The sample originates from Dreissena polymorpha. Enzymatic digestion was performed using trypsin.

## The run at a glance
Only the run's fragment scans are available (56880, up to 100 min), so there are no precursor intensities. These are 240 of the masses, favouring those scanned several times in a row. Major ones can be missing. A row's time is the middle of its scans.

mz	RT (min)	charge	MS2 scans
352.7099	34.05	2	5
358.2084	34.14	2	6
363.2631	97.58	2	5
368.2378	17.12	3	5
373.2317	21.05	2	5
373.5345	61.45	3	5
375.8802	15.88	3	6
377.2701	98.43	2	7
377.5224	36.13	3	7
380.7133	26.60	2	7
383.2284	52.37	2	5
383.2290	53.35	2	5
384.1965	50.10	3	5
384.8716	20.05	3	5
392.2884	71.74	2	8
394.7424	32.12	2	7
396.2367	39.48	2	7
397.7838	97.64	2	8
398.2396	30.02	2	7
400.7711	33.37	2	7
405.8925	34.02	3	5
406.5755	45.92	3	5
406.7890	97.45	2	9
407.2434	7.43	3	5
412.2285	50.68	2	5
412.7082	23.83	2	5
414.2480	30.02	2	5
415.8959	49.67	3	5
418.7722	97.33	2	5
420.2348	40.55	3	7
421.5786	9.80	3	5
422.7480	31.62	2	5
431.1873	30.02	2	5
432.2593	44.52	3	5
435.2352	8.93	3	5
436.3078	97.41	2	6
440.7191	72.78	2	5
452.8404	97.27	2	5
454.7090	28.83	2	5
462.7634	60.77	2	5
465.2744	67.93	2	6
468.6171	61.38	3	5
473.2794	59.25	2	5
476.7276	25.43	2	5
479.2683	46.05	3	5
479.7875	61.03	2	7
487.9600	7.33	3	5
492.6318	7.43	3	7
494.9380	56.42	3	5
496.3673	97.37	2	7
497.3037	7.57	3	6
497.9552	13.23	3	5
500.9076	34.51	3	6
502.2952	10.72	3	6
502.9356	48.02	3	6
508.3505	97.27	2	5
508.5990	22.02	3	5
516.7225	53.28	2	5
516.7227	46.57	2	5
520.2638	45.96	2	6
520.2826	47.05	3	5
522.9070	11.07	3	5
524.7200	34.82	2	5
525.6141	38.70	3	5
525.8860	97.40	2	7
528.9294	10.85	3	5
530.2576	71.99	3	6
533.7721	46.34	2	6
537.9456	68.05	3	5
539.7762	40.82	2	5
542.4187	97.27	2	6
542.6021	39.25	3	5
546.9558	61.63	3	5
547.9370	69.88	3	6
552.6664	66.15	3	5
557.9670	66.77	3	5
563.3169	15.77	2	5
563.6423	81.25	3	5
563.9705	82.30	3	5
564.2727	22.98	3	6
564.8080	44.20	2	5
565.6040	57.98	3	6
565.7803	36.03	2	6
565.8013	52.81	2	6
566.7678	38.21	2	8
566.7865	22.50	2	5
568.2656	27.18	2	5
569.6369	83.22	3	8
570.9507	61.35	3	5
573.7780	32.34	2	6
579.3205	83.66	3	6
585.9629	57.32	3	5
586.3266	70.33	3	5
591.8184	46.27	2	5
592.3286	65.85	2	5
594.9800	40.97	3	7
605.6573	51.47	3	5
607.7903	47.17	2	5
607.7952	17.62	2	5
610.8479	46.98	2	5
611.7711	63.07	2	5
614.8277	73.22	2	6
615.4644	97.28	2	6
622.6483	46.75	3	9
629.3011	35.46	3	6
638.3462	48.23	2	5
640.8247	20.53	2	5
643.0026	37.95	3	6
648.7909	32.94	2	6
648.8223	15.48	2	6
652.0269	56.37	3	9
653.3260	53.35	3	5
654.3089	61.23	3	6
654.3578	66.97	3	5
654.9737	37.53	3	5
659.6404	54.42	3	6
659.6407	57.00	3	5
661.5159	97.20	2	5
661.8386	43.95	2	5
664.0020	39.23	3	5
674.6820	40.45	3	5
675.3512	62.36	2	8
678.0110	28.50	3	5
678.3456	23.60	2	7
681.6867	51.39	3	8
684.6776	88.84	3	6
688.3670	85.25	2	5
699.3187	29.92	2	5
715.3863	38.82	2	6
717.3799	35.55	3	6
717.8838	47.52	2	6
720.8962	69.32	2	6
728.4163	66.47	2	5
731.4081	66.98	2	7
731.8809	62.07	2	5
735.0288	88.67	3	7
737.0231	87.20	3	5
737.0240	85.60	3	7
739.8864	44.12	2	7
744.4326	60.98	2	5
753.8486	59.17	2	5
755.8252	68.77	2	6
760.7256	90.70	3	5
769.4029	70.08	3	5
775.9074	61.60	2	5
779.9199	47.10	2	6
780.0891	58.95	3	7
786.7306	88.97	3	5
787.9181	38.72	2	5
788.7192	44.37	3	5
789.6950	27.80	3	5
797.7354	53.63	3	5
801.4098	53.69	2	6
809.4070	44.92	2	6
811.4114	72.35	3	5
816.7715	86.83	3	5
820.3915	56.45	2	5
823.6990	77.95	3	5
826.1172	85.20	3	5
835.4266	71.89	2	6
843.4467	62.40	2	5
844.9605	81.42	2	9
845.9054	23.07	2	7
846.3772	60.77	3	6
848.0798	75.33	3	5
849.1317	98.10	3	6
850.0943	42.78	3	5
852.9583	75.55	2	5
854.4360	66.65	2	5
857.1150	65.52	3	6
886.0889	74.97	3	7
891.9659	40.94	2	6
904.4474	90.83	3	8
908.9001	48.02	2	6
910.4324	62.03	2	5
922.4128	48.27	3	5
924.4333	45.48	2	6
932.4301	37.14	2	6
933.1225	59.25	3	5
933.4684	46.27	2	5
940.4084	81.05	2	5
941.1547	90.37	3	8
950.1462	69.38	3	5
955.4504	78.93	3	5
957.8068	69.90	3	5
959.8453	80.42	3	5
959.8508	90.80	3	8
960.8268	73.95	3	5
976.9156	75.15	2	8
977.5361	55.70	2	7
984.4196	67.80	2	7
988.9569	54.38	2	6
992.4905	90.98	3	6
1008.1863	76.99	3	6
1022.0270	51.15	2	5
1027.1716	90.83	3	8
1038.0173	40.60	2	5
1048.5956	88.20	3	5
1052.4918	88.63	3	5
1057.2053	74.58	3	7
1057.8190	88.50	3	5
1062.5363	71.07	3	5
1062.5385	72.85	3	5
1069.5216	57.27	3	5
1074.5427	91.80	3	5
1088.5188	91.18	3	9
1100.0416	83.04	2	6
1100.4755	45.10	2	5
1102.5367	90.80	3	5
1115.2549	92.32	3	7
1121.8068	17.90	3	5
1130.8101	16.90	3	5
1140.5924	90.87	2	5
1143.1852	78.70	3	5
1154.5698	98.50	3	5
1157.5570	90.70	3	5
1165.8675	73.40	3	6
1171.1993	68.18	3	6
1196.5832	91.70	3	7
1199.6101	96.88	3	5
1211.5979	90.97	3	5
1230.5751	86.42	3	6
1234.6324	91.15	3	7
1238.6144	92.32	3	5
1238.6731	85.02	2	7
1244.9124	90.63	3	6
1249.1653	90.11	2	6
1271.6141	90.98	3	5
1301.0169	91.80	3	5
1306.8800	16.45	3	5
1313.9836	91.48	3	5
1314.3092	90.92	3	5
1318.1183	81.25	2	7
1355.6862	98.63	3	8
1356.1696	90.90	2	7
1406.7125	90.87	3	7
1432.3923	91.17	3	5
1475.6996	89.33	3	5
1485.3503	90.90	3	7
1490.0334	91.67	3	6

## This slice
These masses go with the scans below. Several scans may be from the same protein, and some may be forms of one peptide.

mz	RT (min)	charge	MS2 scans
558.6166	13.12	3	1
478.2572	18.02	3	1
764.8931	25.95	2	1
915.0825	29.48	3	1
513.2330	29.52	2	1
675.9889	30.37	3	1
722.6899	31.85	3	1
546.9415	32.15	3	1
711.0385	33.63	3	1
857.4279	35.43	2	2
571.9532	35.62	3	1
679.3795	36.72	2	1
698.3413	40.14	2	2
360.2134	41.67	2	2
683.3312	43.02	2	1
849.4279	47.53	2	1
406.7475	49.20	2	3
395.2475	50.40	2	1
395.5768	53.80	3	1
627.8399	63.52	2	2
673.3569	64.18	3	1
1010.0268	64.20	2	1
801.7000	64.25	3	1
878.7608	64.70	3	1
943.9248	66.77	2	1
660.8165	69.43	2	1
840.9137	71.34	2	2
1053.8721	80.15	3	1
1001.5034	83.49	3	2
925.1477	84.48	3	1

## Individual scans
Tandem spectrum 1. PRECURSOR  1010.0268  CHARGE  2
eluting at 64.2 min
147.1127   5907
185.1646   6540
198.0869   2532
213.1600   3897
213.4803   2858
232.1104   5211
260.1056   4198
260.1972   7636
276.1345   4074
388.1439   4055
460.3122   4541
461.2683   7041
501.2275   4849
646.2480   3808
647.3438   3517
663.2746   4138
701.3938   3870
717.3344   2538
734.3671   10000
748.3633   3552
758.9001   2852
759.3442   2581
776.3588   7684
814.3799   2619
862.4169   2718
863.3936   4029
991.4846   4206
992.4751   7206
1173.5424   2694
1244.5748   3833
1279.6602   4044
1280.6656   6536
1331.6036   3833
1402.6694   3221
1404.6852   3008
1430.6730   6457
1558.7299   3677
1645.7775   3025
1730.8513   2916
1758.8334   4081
Fragment assignments:
147.1127	y1
260.1972	y2
460.3122	y4
701.3938	y13(2+)
758.9001	y14(2+)
213.1600	b2
1173.5424	b11
1244.5748	b12
1331.6036	b13
1430.6730	b14
1558.7299	b15
1645.7775	b16
1758.8334	b17
814.3799	b16-H2O(2+)
185.1646	a2
1730.8513	a17
Rank 1: LVSSDDVGRDEASVQSLLK as its M+1 isotope
Confidence in the match: 0.99
From: Uncharacterized protein (DPMN_099619, A0A9D4LGQ5)

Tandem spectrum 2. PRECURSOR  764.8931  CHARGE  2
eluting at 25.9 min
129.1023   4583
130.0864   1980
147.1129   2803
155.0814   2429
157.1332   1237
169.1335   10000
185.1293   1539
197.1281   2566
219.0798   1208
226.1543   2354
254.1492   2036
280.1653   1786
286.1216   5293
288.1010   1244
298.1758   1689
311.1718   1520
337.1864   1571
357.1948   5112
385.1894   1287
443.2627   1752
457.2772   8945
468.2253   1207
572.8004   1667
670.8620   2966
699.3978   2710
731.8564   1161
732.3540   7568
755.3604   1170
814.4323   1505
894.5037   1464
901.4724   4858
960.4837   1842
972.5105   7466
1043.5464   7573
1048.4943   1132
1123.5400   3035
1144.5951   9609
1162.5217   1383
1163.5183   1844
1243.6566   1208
Fragment assignments:
147.1129	y1
457.2772	y4
901.4724	y8
972.5105	y9
1043.5464	y10
1144.5951	y11
572.8004	y11(2+)
1243.6566	y12
670.8620	y13(2+)
286.1216	b3
385.1894	b4
129.1023	y1-H2O
130.0864	y1-NH3
468.2253	b5-H2O
357.1948	a4
155.0814	internal-GP
169.1335	internal-PV-CO
197.1281	internal-PV
226.1543	internal-KP
254.1492	internal-GPV
280.1653	internal-PVT-H2O
298.1758	internal-PVT
311.1718	internal-PNV
Rank 1: MGPVTAASDNKPNVK
Confidence in the match: 0.99
From: Uncharacterized protein (DPMN_097179, A0A9D4LA33)

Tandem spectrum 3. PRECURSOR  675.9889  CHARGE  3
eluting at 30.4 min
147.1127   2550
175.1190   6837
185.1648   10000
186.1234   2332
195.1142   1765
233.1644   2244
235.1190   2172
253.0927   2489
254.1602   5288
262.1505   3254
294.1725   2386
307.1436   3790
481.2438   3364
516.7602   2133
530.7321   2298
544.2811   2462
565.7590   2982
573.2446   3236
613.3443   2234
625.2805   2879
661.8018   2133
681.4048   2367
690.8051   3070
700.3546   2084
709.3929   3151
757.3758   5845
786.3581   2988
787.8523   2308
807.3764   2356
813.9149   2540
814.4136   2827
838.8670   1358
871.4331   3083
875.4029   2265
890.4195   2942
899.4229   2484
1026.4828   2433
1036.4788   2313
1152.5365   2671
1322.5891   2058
Fragment assignments:
147.1127	y1
307.1436	y2
573.2446	y4
786.3581	y6
1322.5891	y11
661.8018	y11(2+)
185.1648	a2
Rank 1: VIGTM[Oxidation]SVGNDHINVHEC[Carbamidomethyl]K
Confidence in the match: 0.90
From: Glyoxylate reductase/hydroxypyruvate reductase (DPMN_168423, A0A9D4F1R7)

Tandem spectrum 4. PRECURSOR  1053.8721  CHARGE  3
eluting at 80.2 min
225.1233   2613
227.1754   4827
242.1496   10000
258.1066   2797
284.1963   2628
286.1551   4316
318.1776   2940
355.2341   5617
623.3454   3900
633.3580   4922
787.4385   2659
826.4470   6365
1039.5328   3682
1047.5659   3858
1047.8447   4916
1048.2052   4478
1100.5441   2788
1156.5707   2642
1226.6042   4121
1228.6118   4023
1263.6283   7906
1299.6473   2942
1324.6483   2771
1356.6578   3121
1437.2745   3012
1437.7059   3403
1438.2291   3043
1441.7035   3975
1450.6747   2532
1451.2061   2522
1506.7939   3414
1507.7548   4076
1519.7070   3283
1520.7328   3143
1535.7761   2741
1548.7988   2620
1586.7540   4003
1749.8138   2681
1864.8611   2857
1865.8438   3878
Fragment assignments:
633.3580	y7
623.3454	y12(2+)
1586.7540	b14
1263.6283	b22(2+)
1441.7035	b27-NH3(2+)
1047.8447	parent-NH3(3+)
Rank 1: RVHGSEGLFC[Carbamidomethyl]TINDVIDREVLDAAGSSLK as its M+1 isotope
Confidence in the match: 0.60
From: Glyoxylate reductase/hydroxypyruvate reductase (DPMN_168423, A0A9D4F1R7), if the peptide is right

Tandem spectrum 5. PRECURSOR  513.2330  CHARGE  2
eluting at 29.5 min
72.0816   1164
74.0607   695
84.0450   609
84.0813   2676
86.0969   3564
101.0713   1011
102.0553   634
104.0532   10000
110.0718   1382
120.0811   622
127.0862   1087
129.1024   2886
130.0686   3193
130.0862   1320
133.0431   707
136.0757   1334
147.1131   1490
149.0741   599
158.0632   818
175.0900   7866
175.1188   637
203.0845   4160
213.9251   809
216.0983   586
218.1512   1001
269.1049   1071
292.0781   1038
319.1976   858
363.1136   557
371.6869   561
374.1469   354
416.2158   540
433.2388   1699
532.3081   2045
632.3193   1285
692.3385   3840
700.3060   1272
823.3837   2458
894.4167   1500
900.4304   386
Fragment assignments:
147.1131	y1
218.1512	y2
319.1976	y3
433.2388	y4
532.3081	y5
692.3385	y6
823.3837	y7
894.4167	y8
203.0845	b2
129.1024	y1-H2O
130.0862	y1-NH3
416.2158	y4-NH3
175.0900	a2
216.0983	internal-NT
292.0781	internal-MC[Carbamidomethyl]
363.1136	internal-AMC[Carbamidomethyl]
374.1469	internal-C[Carbamidomethyl]VN
72.0816	immonium V
74.0607	immonium T
84.0813	immonium K-NH3
104.0532	immonium M
133.0431	immonium C(cam)
Rank 1: MAMC[Carbamidomethyl]VNTAK
Confidence in the match: 0.99
From: Glyoxylate reductase/hydroxypyruvate reductase (DPMN_168423, A0A9D4F1R7)

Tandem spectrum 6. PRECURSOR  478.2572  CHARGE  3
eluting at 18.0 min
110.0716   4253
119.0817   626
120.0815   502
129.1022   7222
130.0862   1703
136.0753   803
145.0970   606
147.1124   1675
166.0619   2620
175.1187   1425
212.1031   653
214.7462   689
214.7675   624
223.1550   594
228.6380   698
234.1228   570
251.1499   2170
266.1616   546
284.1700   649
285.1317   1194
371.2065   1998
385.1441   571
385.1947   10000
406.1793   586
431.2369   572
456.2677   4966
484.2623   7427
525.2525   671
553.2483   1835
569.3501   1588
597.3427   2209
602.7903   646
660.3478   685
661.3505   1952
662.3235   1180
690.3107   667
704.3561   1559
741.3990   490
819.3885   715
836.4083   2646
Fragment assignments:
147.1124	y1
284.1700	y2
431.2369	y3
836.4083	y7
385.1947	b3
484.2623	b4
597.3427	b5
129.1022	y1-H2O
130.0862	y1-NH3
266.1616	y2-H2O
819.3885	y7-NH3
234.1228	b4-NH3(2+)
456.2677	a4
569.3501	a5
212.1031	internal-PN
285.1317	internal-HF
406.1793	internal-PNGH
553.2483	internal-PNGHF
690.3107	internal-PNGHFH
110.0716	immonium H
120.0815	immonium F
Rank 1: RNNVIPNGHFHK
Confidence in the match: 0.99
From: 60S ribosomal protein L13 (DPMN_177720, A0A9D4IKG3)

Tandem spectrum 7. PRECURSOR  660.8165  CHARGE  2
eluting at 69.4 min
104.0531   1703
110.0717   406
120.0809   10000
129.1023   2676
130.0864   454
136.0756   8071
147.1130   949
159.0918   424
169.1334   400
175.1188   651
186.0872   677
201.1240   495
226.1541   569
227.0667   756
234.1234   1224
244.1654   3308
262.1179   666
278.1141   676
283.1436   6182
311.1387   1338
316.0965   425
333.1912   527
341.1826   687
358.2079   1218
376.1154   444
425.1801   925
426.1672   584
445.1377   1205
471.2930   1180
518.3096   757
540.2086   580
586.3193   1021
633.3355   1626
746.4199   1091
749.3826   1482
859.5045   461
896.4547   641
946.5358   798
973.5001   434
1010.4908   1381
Fragment assignments:
147.1130	y1
244.1654	y2
358.2079	y3
471.2930	y4
586.3193	y5
749.3826	y6
896.4547	y7
1010.4908	y8
311.1387	b2
425.1801	b3
129.1023	y1-H2O
130.0864	y1-NH3
226.1541	y2-H2O
341.1826	y3-NH3
283.1436	a2
234.1234	internal-NF-CO
262.1179	internal-NF
278.1141	internal-YN
426.1672	internal-FYD
540.2086	internal-NFYD
120.0809	immonium F
136.0756	immonium Y
Rank 1: FYNFYDLNPK
Confidence in the match: 0.99
From: Kindlin-2 N-terminal domain-containing protein (DPMN_096116, A0A9D4LAJ9)

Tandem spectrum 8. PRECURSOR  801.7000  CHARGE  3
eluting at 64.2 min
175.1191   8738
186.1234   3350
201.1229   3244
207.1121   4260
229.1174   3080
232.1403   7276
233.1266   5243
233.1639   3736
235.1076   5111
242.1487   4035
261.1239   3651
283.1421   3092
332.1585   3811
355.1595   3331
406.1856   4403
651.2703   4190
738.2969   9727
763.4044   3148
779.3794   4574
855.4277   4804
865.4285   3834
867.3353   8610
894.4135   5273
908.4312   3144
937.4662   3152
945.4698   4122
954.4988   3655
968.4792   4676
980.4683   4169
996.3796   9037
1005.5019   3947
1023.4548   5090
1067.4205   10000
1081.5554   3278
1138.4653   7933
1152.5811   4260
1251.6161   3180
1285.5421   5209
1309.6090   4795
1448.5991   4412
Fragment assignments:
175.1191	y1
406.1856	y3
651.2703	y11(2+)
1448.5991	y12
242.1487	b2
855.4277	b8
954.4988	b9
937.4662	b9-NH3
Rank 1: IQNSVGQQVFFAAEESNM[Oxidation]C[Carbamidomethyl]AR as its M+1 isotope
Confidence in the match: 0.40
Competing matches: IQNSVGQQVYFAAEESDMC[Carbamidomethyl]AR, probability 0.25
The fragments do not clearly separate these candidates.
From: a variant or close relative of Phospholipid scramblase (DPMN_157694, A0A9D4ILA2), if the peptide is right

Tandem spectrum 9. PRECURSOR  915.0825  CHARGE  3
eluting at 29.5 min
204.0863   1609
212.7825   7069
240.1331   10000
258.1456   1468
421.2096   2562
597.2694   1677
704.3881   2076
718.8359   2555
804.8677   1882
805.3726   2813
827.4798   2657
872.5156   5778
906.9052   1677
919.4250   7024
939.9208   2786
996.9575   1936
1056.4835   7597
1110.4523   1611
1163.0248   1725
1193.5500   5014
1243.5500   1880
Fragment assignments:
805.3726	y7
919.4250	y8
1056.4835	y9
1193.5500	y10
597.2694	y10(2+)
718.8359	y13(2+)
804.8677	y15(2+)
939.9208	y18(2+)
1243.5500	y23(2+)
258.1456	b2
421.2096	b3
240.1331	b2-H2O
Rank 1: EKYEDSLGVNGN[Deamidated]GSVHHNSNNSLDR
Confidence in the match: 0.80
Competing matches: EKYEDSLGVN[Deamidated]GNGSVHHNSNNSLDR, probability 0.05
Too few site-determining ions to place the modification firmly.
From: Kindlin-2 N-terminal domain-containing protein (DPMN_096116, A0A9D4LAJ9)

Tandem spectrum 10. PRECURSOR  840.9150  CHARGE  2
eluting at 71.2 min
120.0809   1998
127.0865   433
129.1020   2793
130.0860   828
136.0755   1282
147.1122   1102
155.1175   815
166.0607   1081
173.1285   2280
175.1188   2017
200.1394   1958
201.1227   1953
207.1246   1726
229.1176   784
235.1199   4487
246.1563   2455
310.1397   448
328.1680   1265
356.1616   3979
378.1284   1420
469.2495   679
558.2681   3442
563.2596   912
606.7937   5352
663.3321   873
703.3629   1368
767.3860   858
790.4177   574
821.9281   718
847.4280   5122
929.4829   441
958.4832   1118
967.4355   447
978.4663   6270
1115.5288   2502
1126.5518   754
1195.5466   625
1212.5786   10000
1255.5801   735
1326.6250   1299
Fragment assignments:
175.1188	y1
246.1563	y2
847.4280	y8
978.4663	y9
1115.5288	y10
558.2681	y10(2+)
1212.5786	y11
606.7937	y11(2+)
663.3321	y12(2+)
356.1616	b3
469.2495	b4
703.3629	b6
1195.5466	y11-NH3
328.1680	a3
173.1285	internal-TV-CO
201.1227	internal-TV
207.1246	internal-PH-CO
229.1176	internal-VE
235.1199	internal-PH
Rank 1: C[Pyro-carbamidomethyl]VILPHMGTNTVEAR
Confidence in the match: 0.70
From: Glyoxylate reductase/hydroxypyruvate reductase (DPMN_168423, A0A9D4F1R7), if the peptide is right

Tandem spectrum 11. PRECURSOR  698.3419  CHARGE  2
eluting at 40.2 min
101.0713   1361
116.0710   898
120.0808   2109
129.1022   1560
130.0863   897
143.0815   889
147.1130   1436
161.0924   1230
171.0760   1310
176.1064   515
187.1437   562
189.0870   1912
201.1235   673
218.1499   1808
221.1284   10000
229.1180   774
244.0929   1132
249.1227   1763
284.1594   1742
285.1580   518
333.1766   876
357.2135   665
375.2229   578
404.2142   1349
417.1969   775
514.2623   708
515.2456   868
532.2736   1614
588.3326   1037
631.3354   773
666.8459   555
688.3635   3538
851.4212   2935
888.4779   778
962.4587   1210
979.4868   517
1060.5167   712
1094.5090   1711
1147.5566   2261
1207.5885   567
Fragment assignments:
147.1130	y1
218.1499	y2
333.1766	y3
404.2142	y4
532.2736	y5
631.3354	y6
688.3635	y7
851.4212	y8
979.4868	y9
1094.5090	y10
1207.5885	y11
189.0870	b2
417.1969	b4
129.1022	y1-H2O
130.0863	y1-NH3
201.1235	y2-NH3
514.2623	y5-H2O
515.2456	y5-NH3
962.4587	y9-NH3
171.0760	b2-H2O
284.1594	b3-H2O
161.0924	a2
229.1180	internal-LD
244.0929	internal-DQ
285.1580	internal-GVQ
101.0713	immonium Q
Rank 1: STLDQYGVQADAK
Confidence in the match: 0.99
From: Kindlin-2 N-terminal domain-containing protein (DPMN_096116, A0A9D4LAJ9)

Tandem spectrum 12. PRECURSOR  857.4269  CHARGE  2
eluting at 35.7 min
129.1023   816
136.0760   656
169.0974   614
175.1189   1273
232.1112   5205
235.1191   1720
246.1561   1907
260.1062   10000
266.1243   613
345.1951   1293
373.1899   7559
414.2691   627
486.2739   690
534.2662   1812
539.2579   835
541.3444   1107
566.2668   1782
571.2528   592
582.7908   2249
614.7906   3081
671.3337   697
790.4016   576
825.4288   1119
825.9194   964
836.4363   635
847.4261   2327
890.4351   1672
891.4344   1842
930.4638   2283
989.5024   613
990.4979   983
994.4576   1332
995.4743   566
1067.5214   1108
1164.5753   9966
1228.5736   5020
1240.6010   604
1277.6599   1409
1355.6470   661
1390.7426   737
Fragment assignments:
175.1189	y1
246.1561	y2
790.4016	y7
847.4261	y8
994.4576	y9
566.2668	y10(2+)
1228.5736	y11
614.7906	y11(2+)
671.3337	y12(2+)
260.1062	b2
373.1899	b3
486.2739	b4
930.4638	y9-CH4SO
1067.5214	y10-CH4SO
534.2662	y10-CH4SO(2+)
1164.5753	y11-CH4SO
582.7908	y11-CH4SO(2+)
1277.6599	y12-CH4SO
1390.7426	y13-CH4SO
232.1112	a2
345.1951	a3
825.4288	parent-CH4SO(2+)
235.1191	internal-PH
Rank 1: C[Carbamidomethyl]VILPHM[Oxidation]GTNTVEAR
Confidence in the match: 0.99
From: Glyoxylate reductase/hydroxypyruvate reductase (DPMN_168423, A0A9D4F1R7)

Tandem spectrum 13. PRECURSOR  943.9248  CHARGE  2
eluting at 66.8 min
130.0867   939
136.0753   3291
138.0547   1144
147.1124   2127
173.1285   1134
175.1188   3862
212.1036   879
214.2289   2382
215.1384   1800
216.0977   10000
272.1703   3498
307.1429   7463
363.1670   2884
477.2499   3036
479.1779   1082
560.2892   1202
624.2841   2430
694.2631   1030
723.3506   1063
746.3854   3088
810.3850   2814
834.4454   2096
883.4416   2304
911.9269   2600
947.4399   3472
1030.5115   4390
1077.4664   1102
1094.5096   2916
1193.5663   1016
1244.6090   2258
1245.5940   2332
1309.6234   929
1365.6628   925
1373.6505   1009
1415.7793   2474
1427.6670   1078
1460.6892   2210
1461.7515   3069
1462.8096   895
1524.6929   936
Fragment assignments:
147.1124	y1
307.1429	y2
477.2499	y4
624.2841	y5
723.3506	y6
810.3850	y7
947.4399	y8
1094.5096	y9
1193.5663	y10
1524.6929	y13
216.0977	b2
363.1670	b3
694.2631	b6
1077.4664	b9
130.0867	y1-NH3
560.2892	y5-CH4SO
746.3854	y7-CH4SO
883.4416	y8-CH4SO
1030.5115	y9-CH4SO
1244.6090	y11-CH4SO
1373.6505	y12-CH4SO
1460.6892	y13-CH4SO
911.9269	parent-CH4SO(2+)
479.1779	internal-FSED
Rank 1: TNFSEDVFHSVM[Oxidation]GLC[Carbamidomethyl]K
Confidence in the match: 0.99
From: Kindlin-2 N-terminal domain-containing protein (DPMN_096116, A0A9D4LAJ9)

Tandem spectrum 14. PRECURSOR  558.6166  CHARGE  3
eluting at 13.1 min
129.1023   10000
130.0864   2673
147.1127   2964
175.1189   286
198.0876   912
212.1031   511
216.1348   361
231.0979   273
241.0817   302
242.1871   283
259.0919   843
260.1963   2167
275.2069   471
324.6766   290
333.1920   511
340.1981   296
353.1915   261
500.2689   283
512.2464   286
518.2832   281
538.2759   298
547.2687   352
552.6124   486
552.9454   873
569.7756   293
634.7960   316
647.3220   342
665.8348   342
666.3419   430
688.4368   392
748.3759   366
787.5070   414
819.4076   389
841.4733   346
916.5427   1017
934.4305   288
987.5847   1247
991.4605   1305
Fragment assignments:
147.1127	y1
260.1963	y2
518.2832	y4
647.3220	y5
748.3759	y6
819.4076	y7
934.4305	y8
991.4605	y9
665.8348	y12(2+)
129.1023	y1-H2O
130.0864	y1-NH3
242.1871	y2-H2O
500.2689	y4-H2O
198.0876	b2-H2O
333.1920	b6-H2O(2+)
569.7756	b11-H2O(2+)
634.7960	b12-NH3(2+)
552.6124	parent-H2O(3+)
552.9454	parent-NH3(3+)
212.1031	internal-PN
216.1348	internal-SK
231.0979	internal-TE
241.0817	internal-EE-H2O
259.0919	internal-EE
340.1981	internal-KPN
512.2464	internal-PNKGD
666.3419	y12(2+) iso1
Rank 1: QSKPNKGDATEEEIK
Confidence in the match: 0.99
From: 60S ribosomal protein L13 (DPMN_177720, A0A9D4IKG3)

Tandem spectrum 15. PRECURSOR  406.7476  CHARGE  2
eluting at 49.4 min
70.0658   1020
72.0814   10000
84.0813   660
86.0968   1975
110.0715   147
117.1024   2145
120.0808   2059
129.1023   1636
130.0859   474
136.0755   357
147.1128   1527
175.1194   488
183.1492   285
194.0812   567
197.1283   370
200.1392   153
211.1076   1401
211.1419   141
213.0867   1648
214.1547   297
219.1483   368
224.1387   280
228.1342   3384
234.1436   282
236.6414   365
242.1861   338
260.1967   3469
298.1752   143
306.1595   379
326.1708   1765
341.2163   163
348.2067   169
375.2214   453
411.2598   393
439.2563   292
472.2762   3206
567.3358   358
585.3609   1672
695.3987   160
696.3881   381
Fragment assignments:
147.1128	y1
260.1967	y2
375.2214	y3
472.2762	y4
236.6414	y4(2+)
585.3609	y5
228.1342	b2
341.2163	b3
129.1023	y1-H2O
130.0859	y1-NH3
242.1861	y2-H2O
696.3881	y6-NH3
348.2067	y6-H2O(2+)
211.1076	b2-NH3
200.1392	a2
183.1492	internal-LP-CO
211.1419	internal-LP
213.0867	internal-PD
326.1708	internal-LPD
439.2563	internal-LPDL
70.0658	immonium P
72.0814	immonium V
84.0813	immonium K-NH3
86.0968	immonium L/I
Rank 1: VQLPDLK
Confidence in the match: 0.99
From: Kindlin-2 N-terminal domain-containing protein (DPMN_096116, A0A9D4LAJ9)

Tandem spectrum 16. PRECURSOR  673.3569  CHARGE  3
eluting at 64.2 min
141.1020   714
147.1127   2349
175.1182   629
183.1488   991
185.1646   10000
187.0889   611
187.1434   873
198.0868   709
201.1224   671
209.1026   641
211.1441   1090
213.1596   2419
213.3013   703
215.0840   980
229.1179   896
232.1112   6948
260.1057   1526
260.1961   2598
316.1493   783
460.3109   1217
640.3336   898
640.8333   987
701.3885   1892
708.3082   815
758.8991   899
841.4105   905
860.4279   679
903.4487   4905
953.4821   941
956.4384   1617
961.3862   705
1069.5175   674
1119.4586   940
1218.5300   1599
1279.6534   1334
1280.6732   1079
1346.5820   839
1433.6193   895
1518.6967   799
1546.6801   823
Fragment assignments:
147.1127	y1
260.1961	y2
187.1434	y3(2+)
460.3109	y4
701.3885	y13(2+)
758.8991	y14(2+)
903.4487	y17(2+)
213.1596	b2
185.1646	a2
201.1224	internal-SL
Rank 1: LVSSDDVGRDEASVQSLLK
Confidence in the match: 0.90
From: Uncharacterized protein (DPMN_099619, A0A9D4LGQ5)

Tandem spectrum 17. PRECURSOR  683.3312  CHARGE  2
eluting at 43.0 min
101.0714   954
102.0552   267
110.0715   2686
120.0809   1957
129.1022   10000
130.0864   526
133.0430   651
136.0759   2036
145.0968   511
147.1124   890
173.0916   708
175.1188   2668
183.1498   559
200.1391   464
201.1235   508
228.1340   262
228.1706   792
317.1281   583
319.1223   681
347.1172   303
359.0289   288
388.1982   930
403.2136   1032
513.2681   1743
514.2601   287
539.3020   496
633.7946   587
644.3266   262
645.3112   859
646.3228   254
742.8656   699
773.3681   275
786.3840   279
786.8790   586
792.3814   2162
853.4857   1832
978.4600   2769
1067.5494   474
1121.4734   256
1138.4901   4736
Fragment assignments:
175.1188	y1
403.2136	y3
645.3112	y5
792.3814	y6
978.4600	y7
1138.4901	y8
633.7946	y9(2+)
228.1706	b2
388.1982	b3
1121.4734	y8-NH3
101.0714	immonium Q
120.0809	immonium F
133.0430	immonium C(cam)
Rank 1: VKC[Carbamidomethyl]WFNQPMR
Confidence in the match: 0.99
From: 60S ribosomal protein L13 (DPMN_177720, A0A9D4IKG3)

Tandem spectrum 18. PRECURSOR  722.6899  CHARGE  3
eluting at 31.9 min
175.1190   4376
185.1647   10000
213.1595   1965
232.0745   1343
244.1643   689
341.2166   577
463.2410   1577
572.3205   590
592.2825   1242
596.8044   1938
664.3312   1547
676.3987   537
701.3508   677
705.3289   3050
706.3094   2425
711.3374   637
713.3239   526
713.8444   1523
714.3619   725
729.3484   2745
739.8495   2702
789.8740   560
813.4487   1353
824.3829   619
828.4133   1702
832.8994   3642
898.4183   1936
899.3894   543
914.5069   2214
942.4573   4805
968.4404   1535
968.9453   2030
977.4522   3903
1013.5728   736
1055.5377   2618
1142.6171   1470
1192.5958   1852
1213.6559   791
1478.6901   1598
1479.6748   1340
Fragment assignments:
175.1190	y1
463.2410	y3
592.2825	y4
729.3484	y5
828.4133	y6
942.4573	y7
1055.5377	y8
1192.5958	y9
596.8044	y9(2+)
711.3374	y11(2+)
1478.6901	y12
739.8495	y12(2+)
832.8994	y14(2+)
898.4183	y15(2+)
977.4522	y17(2+)
213.1595	b2
824.3829	y14-NH3(2+)
968.4404	y17-H2O(2+)
968.9453	y17-NH3(2+)
185.1647	a2
Rank 1: VIGTMSVGNDHINVHEC[Carbamidomethyl]KR
Confidence in the match: 0.99
From: Glyoxylate reductase/hydroxypyruvate reductase (DPMN_168423, A0A9D4F1R7)

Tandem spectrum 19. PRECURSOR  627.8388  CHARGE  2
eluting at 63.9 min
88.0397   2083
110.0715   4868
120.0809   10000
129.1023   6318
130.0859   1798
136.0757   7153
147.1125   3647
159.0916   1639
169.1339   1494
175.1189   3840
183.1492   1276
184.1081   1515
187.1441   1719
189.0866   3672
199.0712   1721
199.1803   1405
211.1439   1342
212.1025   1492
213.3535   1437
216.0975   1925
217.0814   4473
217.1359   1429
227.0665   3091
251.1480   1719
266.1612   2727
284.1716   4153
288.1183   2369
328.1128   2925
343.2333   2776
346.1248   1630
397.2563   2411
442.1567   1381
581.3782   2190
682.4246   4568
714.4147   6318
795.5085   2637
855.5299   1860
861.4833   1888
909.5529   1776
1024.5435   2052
Fragment assignments:
147.1125	y1
284.1716	y2
397.2563	y3
581.3782	y5
682.4246	y6
795.5085	y7
909.5529	y8
346.1248	b3
129.1023	y1-H2O
130.0859	y1-NH3
266.1612	y2-H2O
227.0665	b2-H2O
328.1128	b3-H2O
442.1567	b4-H2O
217.0814	a2
88.0397	immonium D
110.0715	immonium H
Rank 1: [Acetyl]-SDTNLTAILHK
Confidence in the match: 0.99
From: Sorbitol dehydrogenase (DPMN_113037, A0A9D4KHG1)

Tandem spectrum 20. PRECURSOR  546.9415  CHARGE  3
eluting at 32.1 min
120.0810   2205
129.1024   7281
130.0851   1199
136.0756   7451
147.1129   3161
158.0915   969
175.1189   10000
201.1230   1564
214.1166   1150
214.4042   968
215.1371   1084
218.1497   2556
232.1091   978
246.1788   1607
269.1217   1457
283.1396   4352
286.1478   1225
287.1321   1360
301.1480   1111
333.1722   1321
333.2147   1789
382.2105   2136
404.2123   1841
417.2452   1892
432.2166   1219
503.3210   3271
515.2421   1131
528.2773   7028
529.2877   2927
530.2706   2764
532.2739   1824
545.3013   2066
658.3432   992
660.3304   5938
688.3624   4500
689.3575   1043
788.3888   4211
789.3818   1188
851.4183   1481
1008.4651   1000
Against scan 11, this peptide measures about 243.13 Da heavier. Recurring here: scan 11's y1, y2, y3, y4, y5, y7 and y8. Shifted by that mass: that scan's b2 to 432.2166 (b4 here), b4 to 660.3304 (b6 here).
Fragment assignments:
147.1129	y1
218.1497	y2
333.1722	y3
404.2123	y4
532.2739	y5
688.3624	y7
851.4183	y8
432.2166	b4
545.3013	b5
660.3304	b6
788.3888	b7
1008.4651	b9
129.1024	y1-H2O
130.0851	y1-NH3
201.1230	y2-NH3
515.2421	y5-NH3
528.2773	b5-NH3
215.1371	internal-TL
136.0756	immonium Y
Rank 1: SRSTLDQYGVQADAK
Confidence in the match: 0.99
From: Kindlin-2 N-terminal domain-containing protein (DPMN_096116, A0A9D4LAJ9)

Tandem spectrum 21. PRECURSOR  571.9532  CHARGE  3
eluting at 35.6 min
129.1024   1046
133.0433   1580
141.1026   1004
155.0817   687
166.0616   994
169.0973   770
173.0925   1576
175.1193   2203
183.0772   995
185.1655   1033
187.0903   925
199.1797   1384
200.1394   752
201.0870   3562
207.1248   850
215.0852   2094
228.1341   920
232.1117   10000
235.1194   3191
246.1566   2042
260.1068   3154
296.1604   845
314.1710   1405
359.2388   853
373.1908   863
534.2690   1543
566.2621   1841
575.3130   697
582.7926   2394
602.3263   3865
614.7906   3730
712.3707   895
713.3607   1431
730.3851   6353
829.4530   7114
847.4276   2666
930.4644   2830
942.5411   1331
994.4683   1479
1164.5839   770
The same neutral mass as scan 12, at another charge and at about the same time. The peaks in common include scan 12's b2, b3, y1, y2, y8, y9, y10(2+) and y11(2+).
Fragment assignments:
175.1193	y1
246.1566	y2
575.3130	y5
847.4276	y8
994.4683	y9
566.2621	y10(2+)
614.7906	y11(2+)
260.1068	b2
373.1908	b3
930.4644	y9-CH4SO
534.2690	y10-CH4SO(2+)
1164.5839	y11-CH4SO
582.7926	y11-CH4SO(2+)
133.0433	a1
232.1117	a2
Rank 1: C[Carbamidomethyl]VILPHM[Oxidation]GTNTVEAR
Confidence in the match: 0.99
From: Glyoxylate reductase/hydroxypyruvate reductase (DPMN_168423, A0A9D4F1R7)

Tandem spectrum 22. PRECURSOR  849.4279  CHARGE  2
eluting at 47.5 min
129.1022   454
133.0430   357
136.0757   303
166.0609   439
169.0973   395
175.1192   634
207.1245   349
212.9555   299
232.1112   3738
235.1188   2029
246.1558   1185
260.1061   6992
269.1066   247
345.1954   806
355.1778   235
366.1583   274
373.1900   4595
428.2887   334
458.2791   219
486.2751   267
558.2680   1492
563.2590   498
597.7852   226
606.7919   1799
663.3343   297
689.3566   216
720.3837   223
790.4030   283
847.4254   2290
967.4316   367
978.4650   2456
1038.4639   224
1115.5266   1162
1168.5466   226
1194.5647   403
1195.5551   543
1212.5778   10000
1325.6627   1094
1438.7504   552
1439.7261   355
Relative to scan 21, the neutral mass is about 16.00 Da lighter. The peaks in common include that scan's b2, b3, y1, y2 and y8. Moved by the same mass, divided by the ion's charge: that scan's y9 to 978.4650, y10(2+) to 558.2680, y11(2+) to 606.7919.
Fragment assignments:
175.1192	y1
246.1558	y2
689.3566	y6
790.4030	y7
847.4254	y8
978.4650	y9
1115.5266	y10
558.2680	y10(2+)
1212.5778	y11
606.7919	y11(2+)
1325.6627	y12
663.3343	y12(2+)
1438.7504	y13
260.1061	b2
373.1900	b3
486.2751	b4
720.3837	b6
1194.5647	y11-H2O
1195.5551	y11-NH3
597.7852	y11-H2O(2+)
355.1778	b3-H2O
133.0430	a1
232.1112	a2
345.1954	a3
458.2791	a4
207.1245	internal-PH-CO
235.1188	internal-PH
269.1066	internal-HM
366.1583	internal-PHM
Rank 1: C[Carbamidomethyl]VILPHMGTNTVEAR
Confidence in the match: 0.99
From: Glyoxylate reductase/hydroxypyruvate reductase (DPMN_168423, A0A9D4F1R7)

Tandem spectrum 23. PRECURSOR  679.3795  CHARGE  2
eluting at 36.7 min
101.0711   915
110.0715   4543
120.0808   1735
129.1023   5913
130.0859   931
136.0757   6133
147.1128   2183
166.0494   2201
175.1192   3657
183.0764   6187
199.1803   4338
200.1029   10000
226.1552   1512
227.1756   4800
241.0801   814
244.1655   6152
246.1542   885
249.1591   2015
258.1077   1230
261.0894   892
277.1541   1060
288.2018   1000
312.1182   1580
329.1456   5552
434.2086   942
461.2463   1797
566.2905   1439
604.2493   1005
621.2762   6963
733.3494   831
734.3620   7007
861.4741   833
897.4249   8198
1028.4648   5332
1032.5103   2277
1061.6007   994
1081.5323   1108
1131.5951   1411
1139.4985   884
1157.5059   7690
Fragment assignments:
147.1128	y1
244.1655	y2
733.3494	y6
1032.5103	y9
1131.5951	y10
566.2905	y10(2+)
227.1756	b2
129.1023	y1-H2O
130.0859	y1-NH3
226.1552	y2-H2O
199.1803	a2
Rank 1: LLVGNKC[Carbamidomethyl]DLTPK
Confidence in the match: 0.90
From: Uncharacterized protein (DPMN_097179, A0A9D4LA33)
Further peaks fit a co-eluting peptide: AQEMYIC[Carbamidomethyl]NTAR, 2+, precursor 678.80. Ions: y1 175.1192, b2 200.1029, y2 246.1542, b3 329.1456, y4 461.2463, y5 621.2762, y6 734.3620, y7 897.4249, y8 1028.4648, y9 1157.5059

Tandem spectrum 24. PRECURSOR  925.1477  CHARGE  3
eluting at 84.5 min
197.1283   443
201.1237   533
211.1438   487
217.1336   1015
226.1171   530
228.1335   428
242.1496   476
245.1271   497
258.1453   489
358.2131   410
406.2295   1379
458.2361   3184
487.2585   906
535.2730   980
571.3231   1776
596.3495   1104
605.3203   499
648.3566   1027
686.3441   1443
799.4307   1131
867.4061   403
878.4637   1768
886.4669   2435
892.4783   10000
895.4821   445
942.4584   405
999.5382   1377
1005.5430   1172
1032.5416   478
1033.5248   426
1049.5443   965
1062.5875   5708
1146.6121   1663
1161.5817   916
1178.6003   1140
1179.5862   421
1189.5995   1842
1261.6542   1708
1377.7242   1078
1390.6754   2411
Fragment assignments:
406.2295	y4
535.2730	y5
648.3566	y6
892.4783	y8
1062.5875	y10
1377.7242	y13
605.3203	b5
878.4637	b8
1178.6003	b10
201.1237	y2-NH3
211.1438	b2-NH3
1032.5416	b9-NH3
1161.5817	b10-NH3
217.1336	internal-PF-CO
245.1271	internal-PF
258.1453	internal-SIG
358.2131	internal-IPF
487.2585	internal-PFLE
Rank 1: KVVDYTTAK[Carbamyl]EFADSIGIPFLETSAK
Confidence in the match: 0.40
From: Uncharacterized protein (DPMN_097179, A0A9D4LA33), if the peptide is right

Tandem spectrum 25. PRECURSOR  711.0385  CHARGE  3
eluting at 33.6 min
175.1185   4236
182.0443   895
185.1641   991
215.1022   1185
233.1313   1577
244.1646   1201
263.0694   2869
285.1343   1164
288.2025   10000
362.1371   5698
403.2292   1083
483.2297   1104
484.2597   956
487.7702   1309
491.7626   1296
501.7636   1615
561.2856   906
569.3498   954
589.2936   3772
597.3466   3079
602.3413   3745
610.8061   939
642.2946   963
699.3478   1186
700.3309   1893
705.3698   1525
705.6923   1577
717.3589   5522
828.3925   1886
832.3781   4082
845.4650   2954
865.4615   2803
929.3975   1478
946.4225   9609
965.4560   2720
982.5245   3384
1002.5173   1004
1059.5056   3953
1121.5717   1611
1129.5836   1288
Relative to scan 6, the neutral mass is about 698.34 Da heavier. Shared peaks include scan 6's b4 and b5. Moved by the same mass: scan 6's y1 to 845.4650 (y6 here), y2 to 982.5245 (y7 here), y3 to 1129.5836 (y8 here).
Fragment assignments:
175.1185	y1
288.2025	y2
602.3413	y4
717.3589	y5
845.4650	y6
982.5245	y7
491.7626	y7(2+)
1129.5836	y8
484.2597	b4
597.3466	b5
865.4615	b8
1002.5173	b9
501.7636	b9(2+)
699.3478	y5-H2O
700.3309	y5-NH3
569.3498	a5
705.3698	parent-NH3(3+)
285.1343	internal-HF
Rank 1: RNNVIPNGHFHKDWQIR
Confidence in the match: 0.99
From: 60S ribosomal protein L13 (DPMN_177720, A0A9D4IKG3)
Further peaks fit a co-eluting peptide: VDM[Oxidation]INDQGEDIR, 2+, precursor 710.82. Ions: b2 215.1022, b3 362.1371, y3 403.2292, y5 589.2936, y7 832.3781, y8 946.4225, y9 1059.5056

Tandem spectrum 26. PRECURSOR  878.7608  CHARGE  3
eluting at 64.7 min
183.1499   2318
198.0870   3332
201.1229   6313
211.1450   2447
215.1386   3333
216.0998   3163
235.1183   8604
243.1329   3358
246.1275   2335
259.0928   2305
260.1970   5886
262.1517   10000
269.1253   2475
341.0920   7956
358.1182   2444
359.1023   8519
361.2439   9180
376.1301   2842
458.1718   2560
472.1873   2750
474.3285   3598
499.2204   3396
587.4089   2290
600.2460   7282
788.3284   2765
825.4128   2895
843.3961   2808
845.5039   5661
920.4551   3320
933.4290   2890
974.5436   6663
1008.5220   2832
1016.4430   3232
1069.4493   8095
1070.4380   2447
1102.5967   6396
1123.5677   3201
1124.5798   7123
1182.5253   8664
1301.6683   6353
Fragment assignments:
260.1970	y2
361.2439	y3
474.3285	y4
587.4089	y5
845.5039	y7
974.5436	y8
1102.5967	y9
1008.5220	y17(2+)
216.0998	b2
376.1301	b3
198.0870	b2-H2O
358.1182	b3-H2O
359.1023	b3-NH3
472.1873	b4-NH3
600.2460	b5-H2O
499.2204	b8-H2O(2+)
1069.4493	b9-NH3
1182.5253	b10-NH3
215.1386	internal-LT
235.1183	internal-PH
243.1329	internal-IE
259.0928	internal-EE
Rank 1: QSC[Carbamidomethyl]IEPHYAIM[Oxidation]NAQEEELLTIK as its M+1 isotope
Confidence in the match: 0.90
From: Phospholipid scramblase (DPMN_157694, A0A9D4ILA2)

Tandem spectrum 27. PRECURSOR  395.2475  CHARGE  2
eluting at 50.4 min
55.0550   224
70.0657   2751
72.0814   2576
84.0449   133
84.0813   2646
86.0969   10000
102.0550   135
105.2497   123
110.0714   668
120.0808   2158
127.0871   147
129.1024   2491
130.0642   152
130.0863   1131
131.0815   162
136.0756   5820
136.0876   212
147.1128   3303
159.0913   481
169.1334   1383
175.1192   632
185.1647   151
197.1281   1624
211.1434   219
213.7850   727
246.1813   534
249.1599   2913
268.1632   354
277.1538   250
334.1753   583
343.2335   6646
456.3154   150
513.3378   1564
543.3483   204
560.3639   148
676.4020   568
Fragment assignments:
147.1128	y1
246.1813	y2
343.2335	y3
456.3154	y4
513.3378	y5
676.4020	y6
277.1538	b2
334.1753	b3
129.1024	y1-H2O
130.0863	y1-NH3
249.1599	a2
169.1334	internal-PV-CO
197.1281	internal-PV
211.1434	internal-IP
268.1632	internal-GIP
70.0657	immonium P
72.0814	immonium V
84.0813	immonium K-NH3
86.0969	immonium L/I
136.0756	immonium Y
Rank 1: LYGIPVK
Confidence in the match: 0.99
From: Nicotinate phosphoribosyltransferase (DPMN_046830, A0A9D4D8H3)

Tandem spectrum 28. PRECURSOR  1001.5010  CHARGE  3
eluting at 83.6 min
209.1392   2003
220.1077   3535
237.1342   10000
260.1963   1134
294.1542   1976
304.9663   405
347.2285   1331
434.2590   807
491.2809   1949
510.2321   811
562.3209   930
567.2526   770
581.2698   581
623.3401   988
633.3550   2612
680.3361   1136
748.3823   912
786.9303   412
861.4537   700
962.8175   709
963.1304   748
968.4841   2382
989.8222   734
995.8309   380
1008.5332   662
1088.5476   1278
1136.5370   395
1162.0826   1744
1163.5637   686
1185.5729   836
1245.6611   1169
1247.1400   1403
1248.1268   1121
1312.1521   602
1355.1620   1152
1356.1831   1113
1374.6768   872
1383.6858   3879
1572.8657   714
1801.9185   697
Fragment assignments:
260.1963	y2
347.2285	y3
434.2590	y4
491.2809	y5
562.3209	y6
633.3550	y7
748.3823	y8
861.4537	y9
1245.6611	y12
623.3401	y12(2+)
1572.8657	y15
786.9303	y15(2+)
1801.9185	y17
1008.5332	y19(2+)
1088.5476	y20(2+)
1162.0826	y21(2+)
1247.1400	y23(2+)
1355.1620	y25(2+)
1383.6858	y26(2+)
237.1342	b2
294.1542	b3
510.2321	b5
567.2526	b6
680.3361	b7
1185.5729	b21(2+)
1374.6768	y26-H2O(2+)
209.1392	a2
995.8309	parent-NH3(3+)
Rank 1: VHGSEGLFC[Carbamidomethyl]TINDVIDREVLDAAGSSLK
Confidence in the match: 0.99
From: Glyoxylate reductase/hydroxypyruvate reductase (DPMN_168423, A0A9D4F1R7)

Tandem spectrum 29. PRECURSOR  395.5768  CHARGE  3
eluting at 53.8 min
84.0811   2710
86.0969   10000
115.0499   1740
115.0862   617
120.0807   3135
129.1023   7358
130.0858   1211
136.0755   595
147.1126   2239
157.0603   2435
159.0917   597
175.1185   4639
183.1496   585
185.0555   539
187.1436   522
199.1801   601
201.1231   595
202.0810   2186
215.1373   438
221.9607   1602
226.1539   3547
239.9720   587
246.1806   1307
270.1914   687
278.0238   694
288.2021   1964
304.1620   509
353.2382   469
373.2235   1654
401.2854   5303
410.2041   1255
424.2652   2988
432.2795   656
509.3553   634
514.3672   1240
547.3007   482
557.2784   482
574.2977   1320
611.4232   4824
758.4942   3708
Fragment assignments:
175.1185	y1
288.2021	y2
401.2854	y3
514.3672	y4
611.4232	y5
758.4942	y6
202.0810	b2
574.2977	b5
270.1914	y2-H2O
185.0555	b2-NH3
410.2041	b4-NH3
226.1539	internal-PK
373.2235	internal-PKF
84.0811	immonium K-NH3
86.0969	immonium L/I
120.0807	immonium F
Rank 1: SNPKFPILIR
Confidence in the match: 0.99
From: NADH dehydrogenase [ubiquinone] 1 alpha subcomplex subunit 2 (DPMN_159578, A0A9D4EJY2)

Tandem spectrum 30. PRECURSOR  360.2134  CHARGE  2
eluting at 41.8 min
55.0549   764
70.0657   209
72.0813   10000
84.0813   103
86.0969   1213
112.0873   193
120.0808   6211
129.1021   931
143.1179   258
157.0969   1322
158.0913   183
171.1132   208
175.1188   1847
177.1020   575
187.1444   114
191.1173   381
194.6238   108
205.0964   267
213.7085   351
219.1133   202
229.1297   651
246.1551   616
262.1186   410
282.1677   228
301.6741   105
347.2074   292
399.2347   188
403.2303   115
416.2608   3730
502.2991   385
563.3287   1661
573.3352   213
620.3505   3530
Fragment assignments:
175.1188	y1
246.1551	y2
416.2608	y4
563.3287	y5
282.1677	y5(2+)
620.3505	y6
157.0969	b2
158.0913	y1-NH3
229.1297	y2-NH3
399.2347	y4-NH3
129.1021	a2
143.1179	internal-GI-CO
171.1132	internal-GI
177.1020	internal-GF-CO
205.0964	internal-GF
262.1186	internal-GFG
72.0813	immonium V
86.0969	immonium L/I
112.0873	immonium R-NH3
120.0808	immonium F
Rank 1: VGFGIAR
Confidence in the match: 0.99
From: Glyoxylate reductase/hydroxypyruvate reductase (DPMN_168423, A0A9D4F1R7)

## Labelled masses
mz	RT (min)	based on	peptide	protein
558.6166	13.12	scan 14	QSKPNKGDATEEEIK	60S ribosomal protein L13 (A0A9D4IKG3)
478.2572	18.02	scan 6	RNNVIPNGHFHK	60S ribosomal protein L13 (A0A9D4IKG3)
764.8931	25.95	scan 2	MGPVTAASDNKPNVK	Uncharacterized protein (A0A9D4LA33)
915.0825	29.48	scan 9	EKYEDSLGVNGN[Deamidated]GSVHHNSNNSLDR (site uncertain)	Kindlin-2 N-terminal domain-containing protein (A0A9D4LAJ9)
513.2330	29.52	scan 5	MAMC[Carbamidomethyl]VNTAK	Glyoxylate reductase/hydroxypyruvate reductase (A0A9D4F1R7)
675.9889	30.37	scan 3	VIGTM[Oxidation]SVGNDHINVHEC[Carbamidomethyl]K	Glyoxylate reductase/hydroxypyruvate reductase (A0A9D4F1R7)
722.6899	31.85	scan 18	VIGTMSVGNDHINVHEC[Carbamidomethyl]KR	Glyoxylate reductase/hydroxypyruvate reductase (A0A9D4F1R7)
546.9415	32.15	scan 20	SRSTLDQYGVQADAK	Kindlin-2 N-terminal domain-containing protein (A0A9D4LAJ9)
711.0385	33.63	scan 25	RNNVIPNGHFHKDWQIR	60S ribosomal protein L13 (A0A9D4IKG3)
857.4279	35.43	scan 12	C[Carbamidomethyl]VILPHM[Oxidation]GTNTVEAR	Glyoxylate reductase/hydroxypyruvate reductase (A0A9D4F1R7)
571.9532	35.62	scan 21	C[Carbamidomethyl]VILPHM[Oxidation]GTNTVEAR	Glyoxylate reductase/hydroxypyruvate reductase (A0A9D4F1R7)
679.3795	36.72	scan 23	LLVGNKC[Carbamidomethyl]DLTPK	Uncharacterized protein (A0A9D4LA33)
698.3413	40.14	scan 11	STLDQYGVQADAK	Kindlin-2 N-terminal domain-containing protein (A0A9D4LAJ9)
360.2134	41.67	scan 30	VGFGIAR	Glyoxylate reductase/hydroxypyruvate reductase (A0A9D4F1R7)
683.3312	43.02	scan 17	VKC[Carbamidomethyl]WFNQPMR	60S ribosomal protein L13 (A0A9D4IKG3)
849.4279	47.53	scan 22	C[Carbamidomethyl]VILPHMGTNTVEAR	Glyoxylate reductase/hydroxypyruvate reductase (A0A9D4F1R7)
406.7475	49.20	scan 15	VQLPDLK	Kindlin-2 N-terminal domain-containing protein (A0A9D4LAJ9)
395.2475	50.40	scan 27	LYGIPVK	Nicotinate phosphoribosyltransferase (A0A9D4D8H3)
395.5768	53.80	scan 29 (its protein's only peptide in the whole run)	SNPKFPILIR	NADH dehydrogenase [ubiquinone] 1 alpha subcomplex subunit 2 (A0A9D4EJY2) (rests on one peptide)
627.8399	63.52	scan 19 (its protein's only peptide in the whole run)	[Acetyl]-SDTNLTAILHK	Sorbitol dehydrogenase (A0A9D4KHG1) (rests on one peptide)
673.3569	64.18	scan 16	LVSSDDVGRDEASVQSLLK	Uncharacterized protein (A0A9D4LGQ5)
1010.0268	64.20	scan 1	LVSSDDVGRDEASVQSLLK as its M+1 isotope	Uncharacterized protein (A0A9D4LGQ5)
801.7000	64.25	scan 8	IQNSVGQQVFFAAEESNM[Oxidation]C[Carbamidomethyl]AR as its M+1 isotope (only a guess)	a variant or close relative of Phospholipid scramblase (A0A9D4ILA2), if the peptide is right
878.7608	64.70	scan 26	QSC[Carbamidomethyl]IEPHYAIM[Oxidation]NAQEEELLTIK as its M+1 isotope	Phospholipid scramblase (A0A9D4ILA2)
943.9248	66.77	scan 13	TNFSEDVFHSVM[Oxidation]GLC[Carbamidomethyl]K	Kindlin-2 N-terminal domain-containing protein (A0A9D4LAJ9)
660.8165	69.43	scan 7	FYNFYDLNPK	Kindlin-2 N-terminal domain-containing protein (A0A9D4LAJ9)
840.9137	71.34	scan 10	C[Pyro-carbamidomethyl]VILPHMGTNTVEAR (uncertain)	Glyoxylate reductase/hydroxypyruvate reductase (A0A9D4F1R7), if the peptide is right
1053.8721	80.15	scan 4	RVHGSEGLFC[Carbamidomethyl]TINDVIDREVLDAAGSSLK as its M+1 isotope (uncertain)	Glyoxylate reductase/hydroxypyruvate reductase (A0A9D4F1R7), if the peptide is right
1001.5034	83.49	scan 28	VHGSEGLFC[Carbamidomethyl]TINDVIDREVLDAAGSSLK	Glyoxylate reductase/hydroxypyruvate reductase (A0A9D4F1R7)
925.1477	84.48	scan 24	KVVDYTTAK[Carbamyl]EFADSIGIPFLETSAK (only a guess)	Uncharacterized protein (A0A9D4LA33), if the peptide is right

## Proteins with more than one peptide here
- Scans 2 and 23: 2 peptides of Uncharacterized protein (DPMN_097179, A0A9D4LA33). These scans cover residues 112-123 and 168-182 of its 197 residues. Scan 24 may belong here too.
- Scans 3, 5, 12, 18, 21, 22, 28 and 30: 6 peptides of Glyoxylate reductase/hydroxypyruvate reductase (DPMN_168423, A0A9D4F1R7). These scans cover residues 44-90, 159-165 and 281-304 of its 311 residues. Scans 4 and 10 may belong here too.
- Scans 6, 14, 17 and 25: 4 peptides of 60S ribosomal protein L13 (DPMN_177720, A0A9D4IKG3). These scans cover residues 5-31 and 131-145 of its 219 residues.
- Scans 7, 9, 11, 13, 15 and 20: 6 peptides of Kindlin-2 N-terminal domain-containing protein (DPMN_096116, A0A9D4LAJ9). These scans cover residues 71-85, 97-103, 109-124, 163-187 and 304-313 of its 336 residues.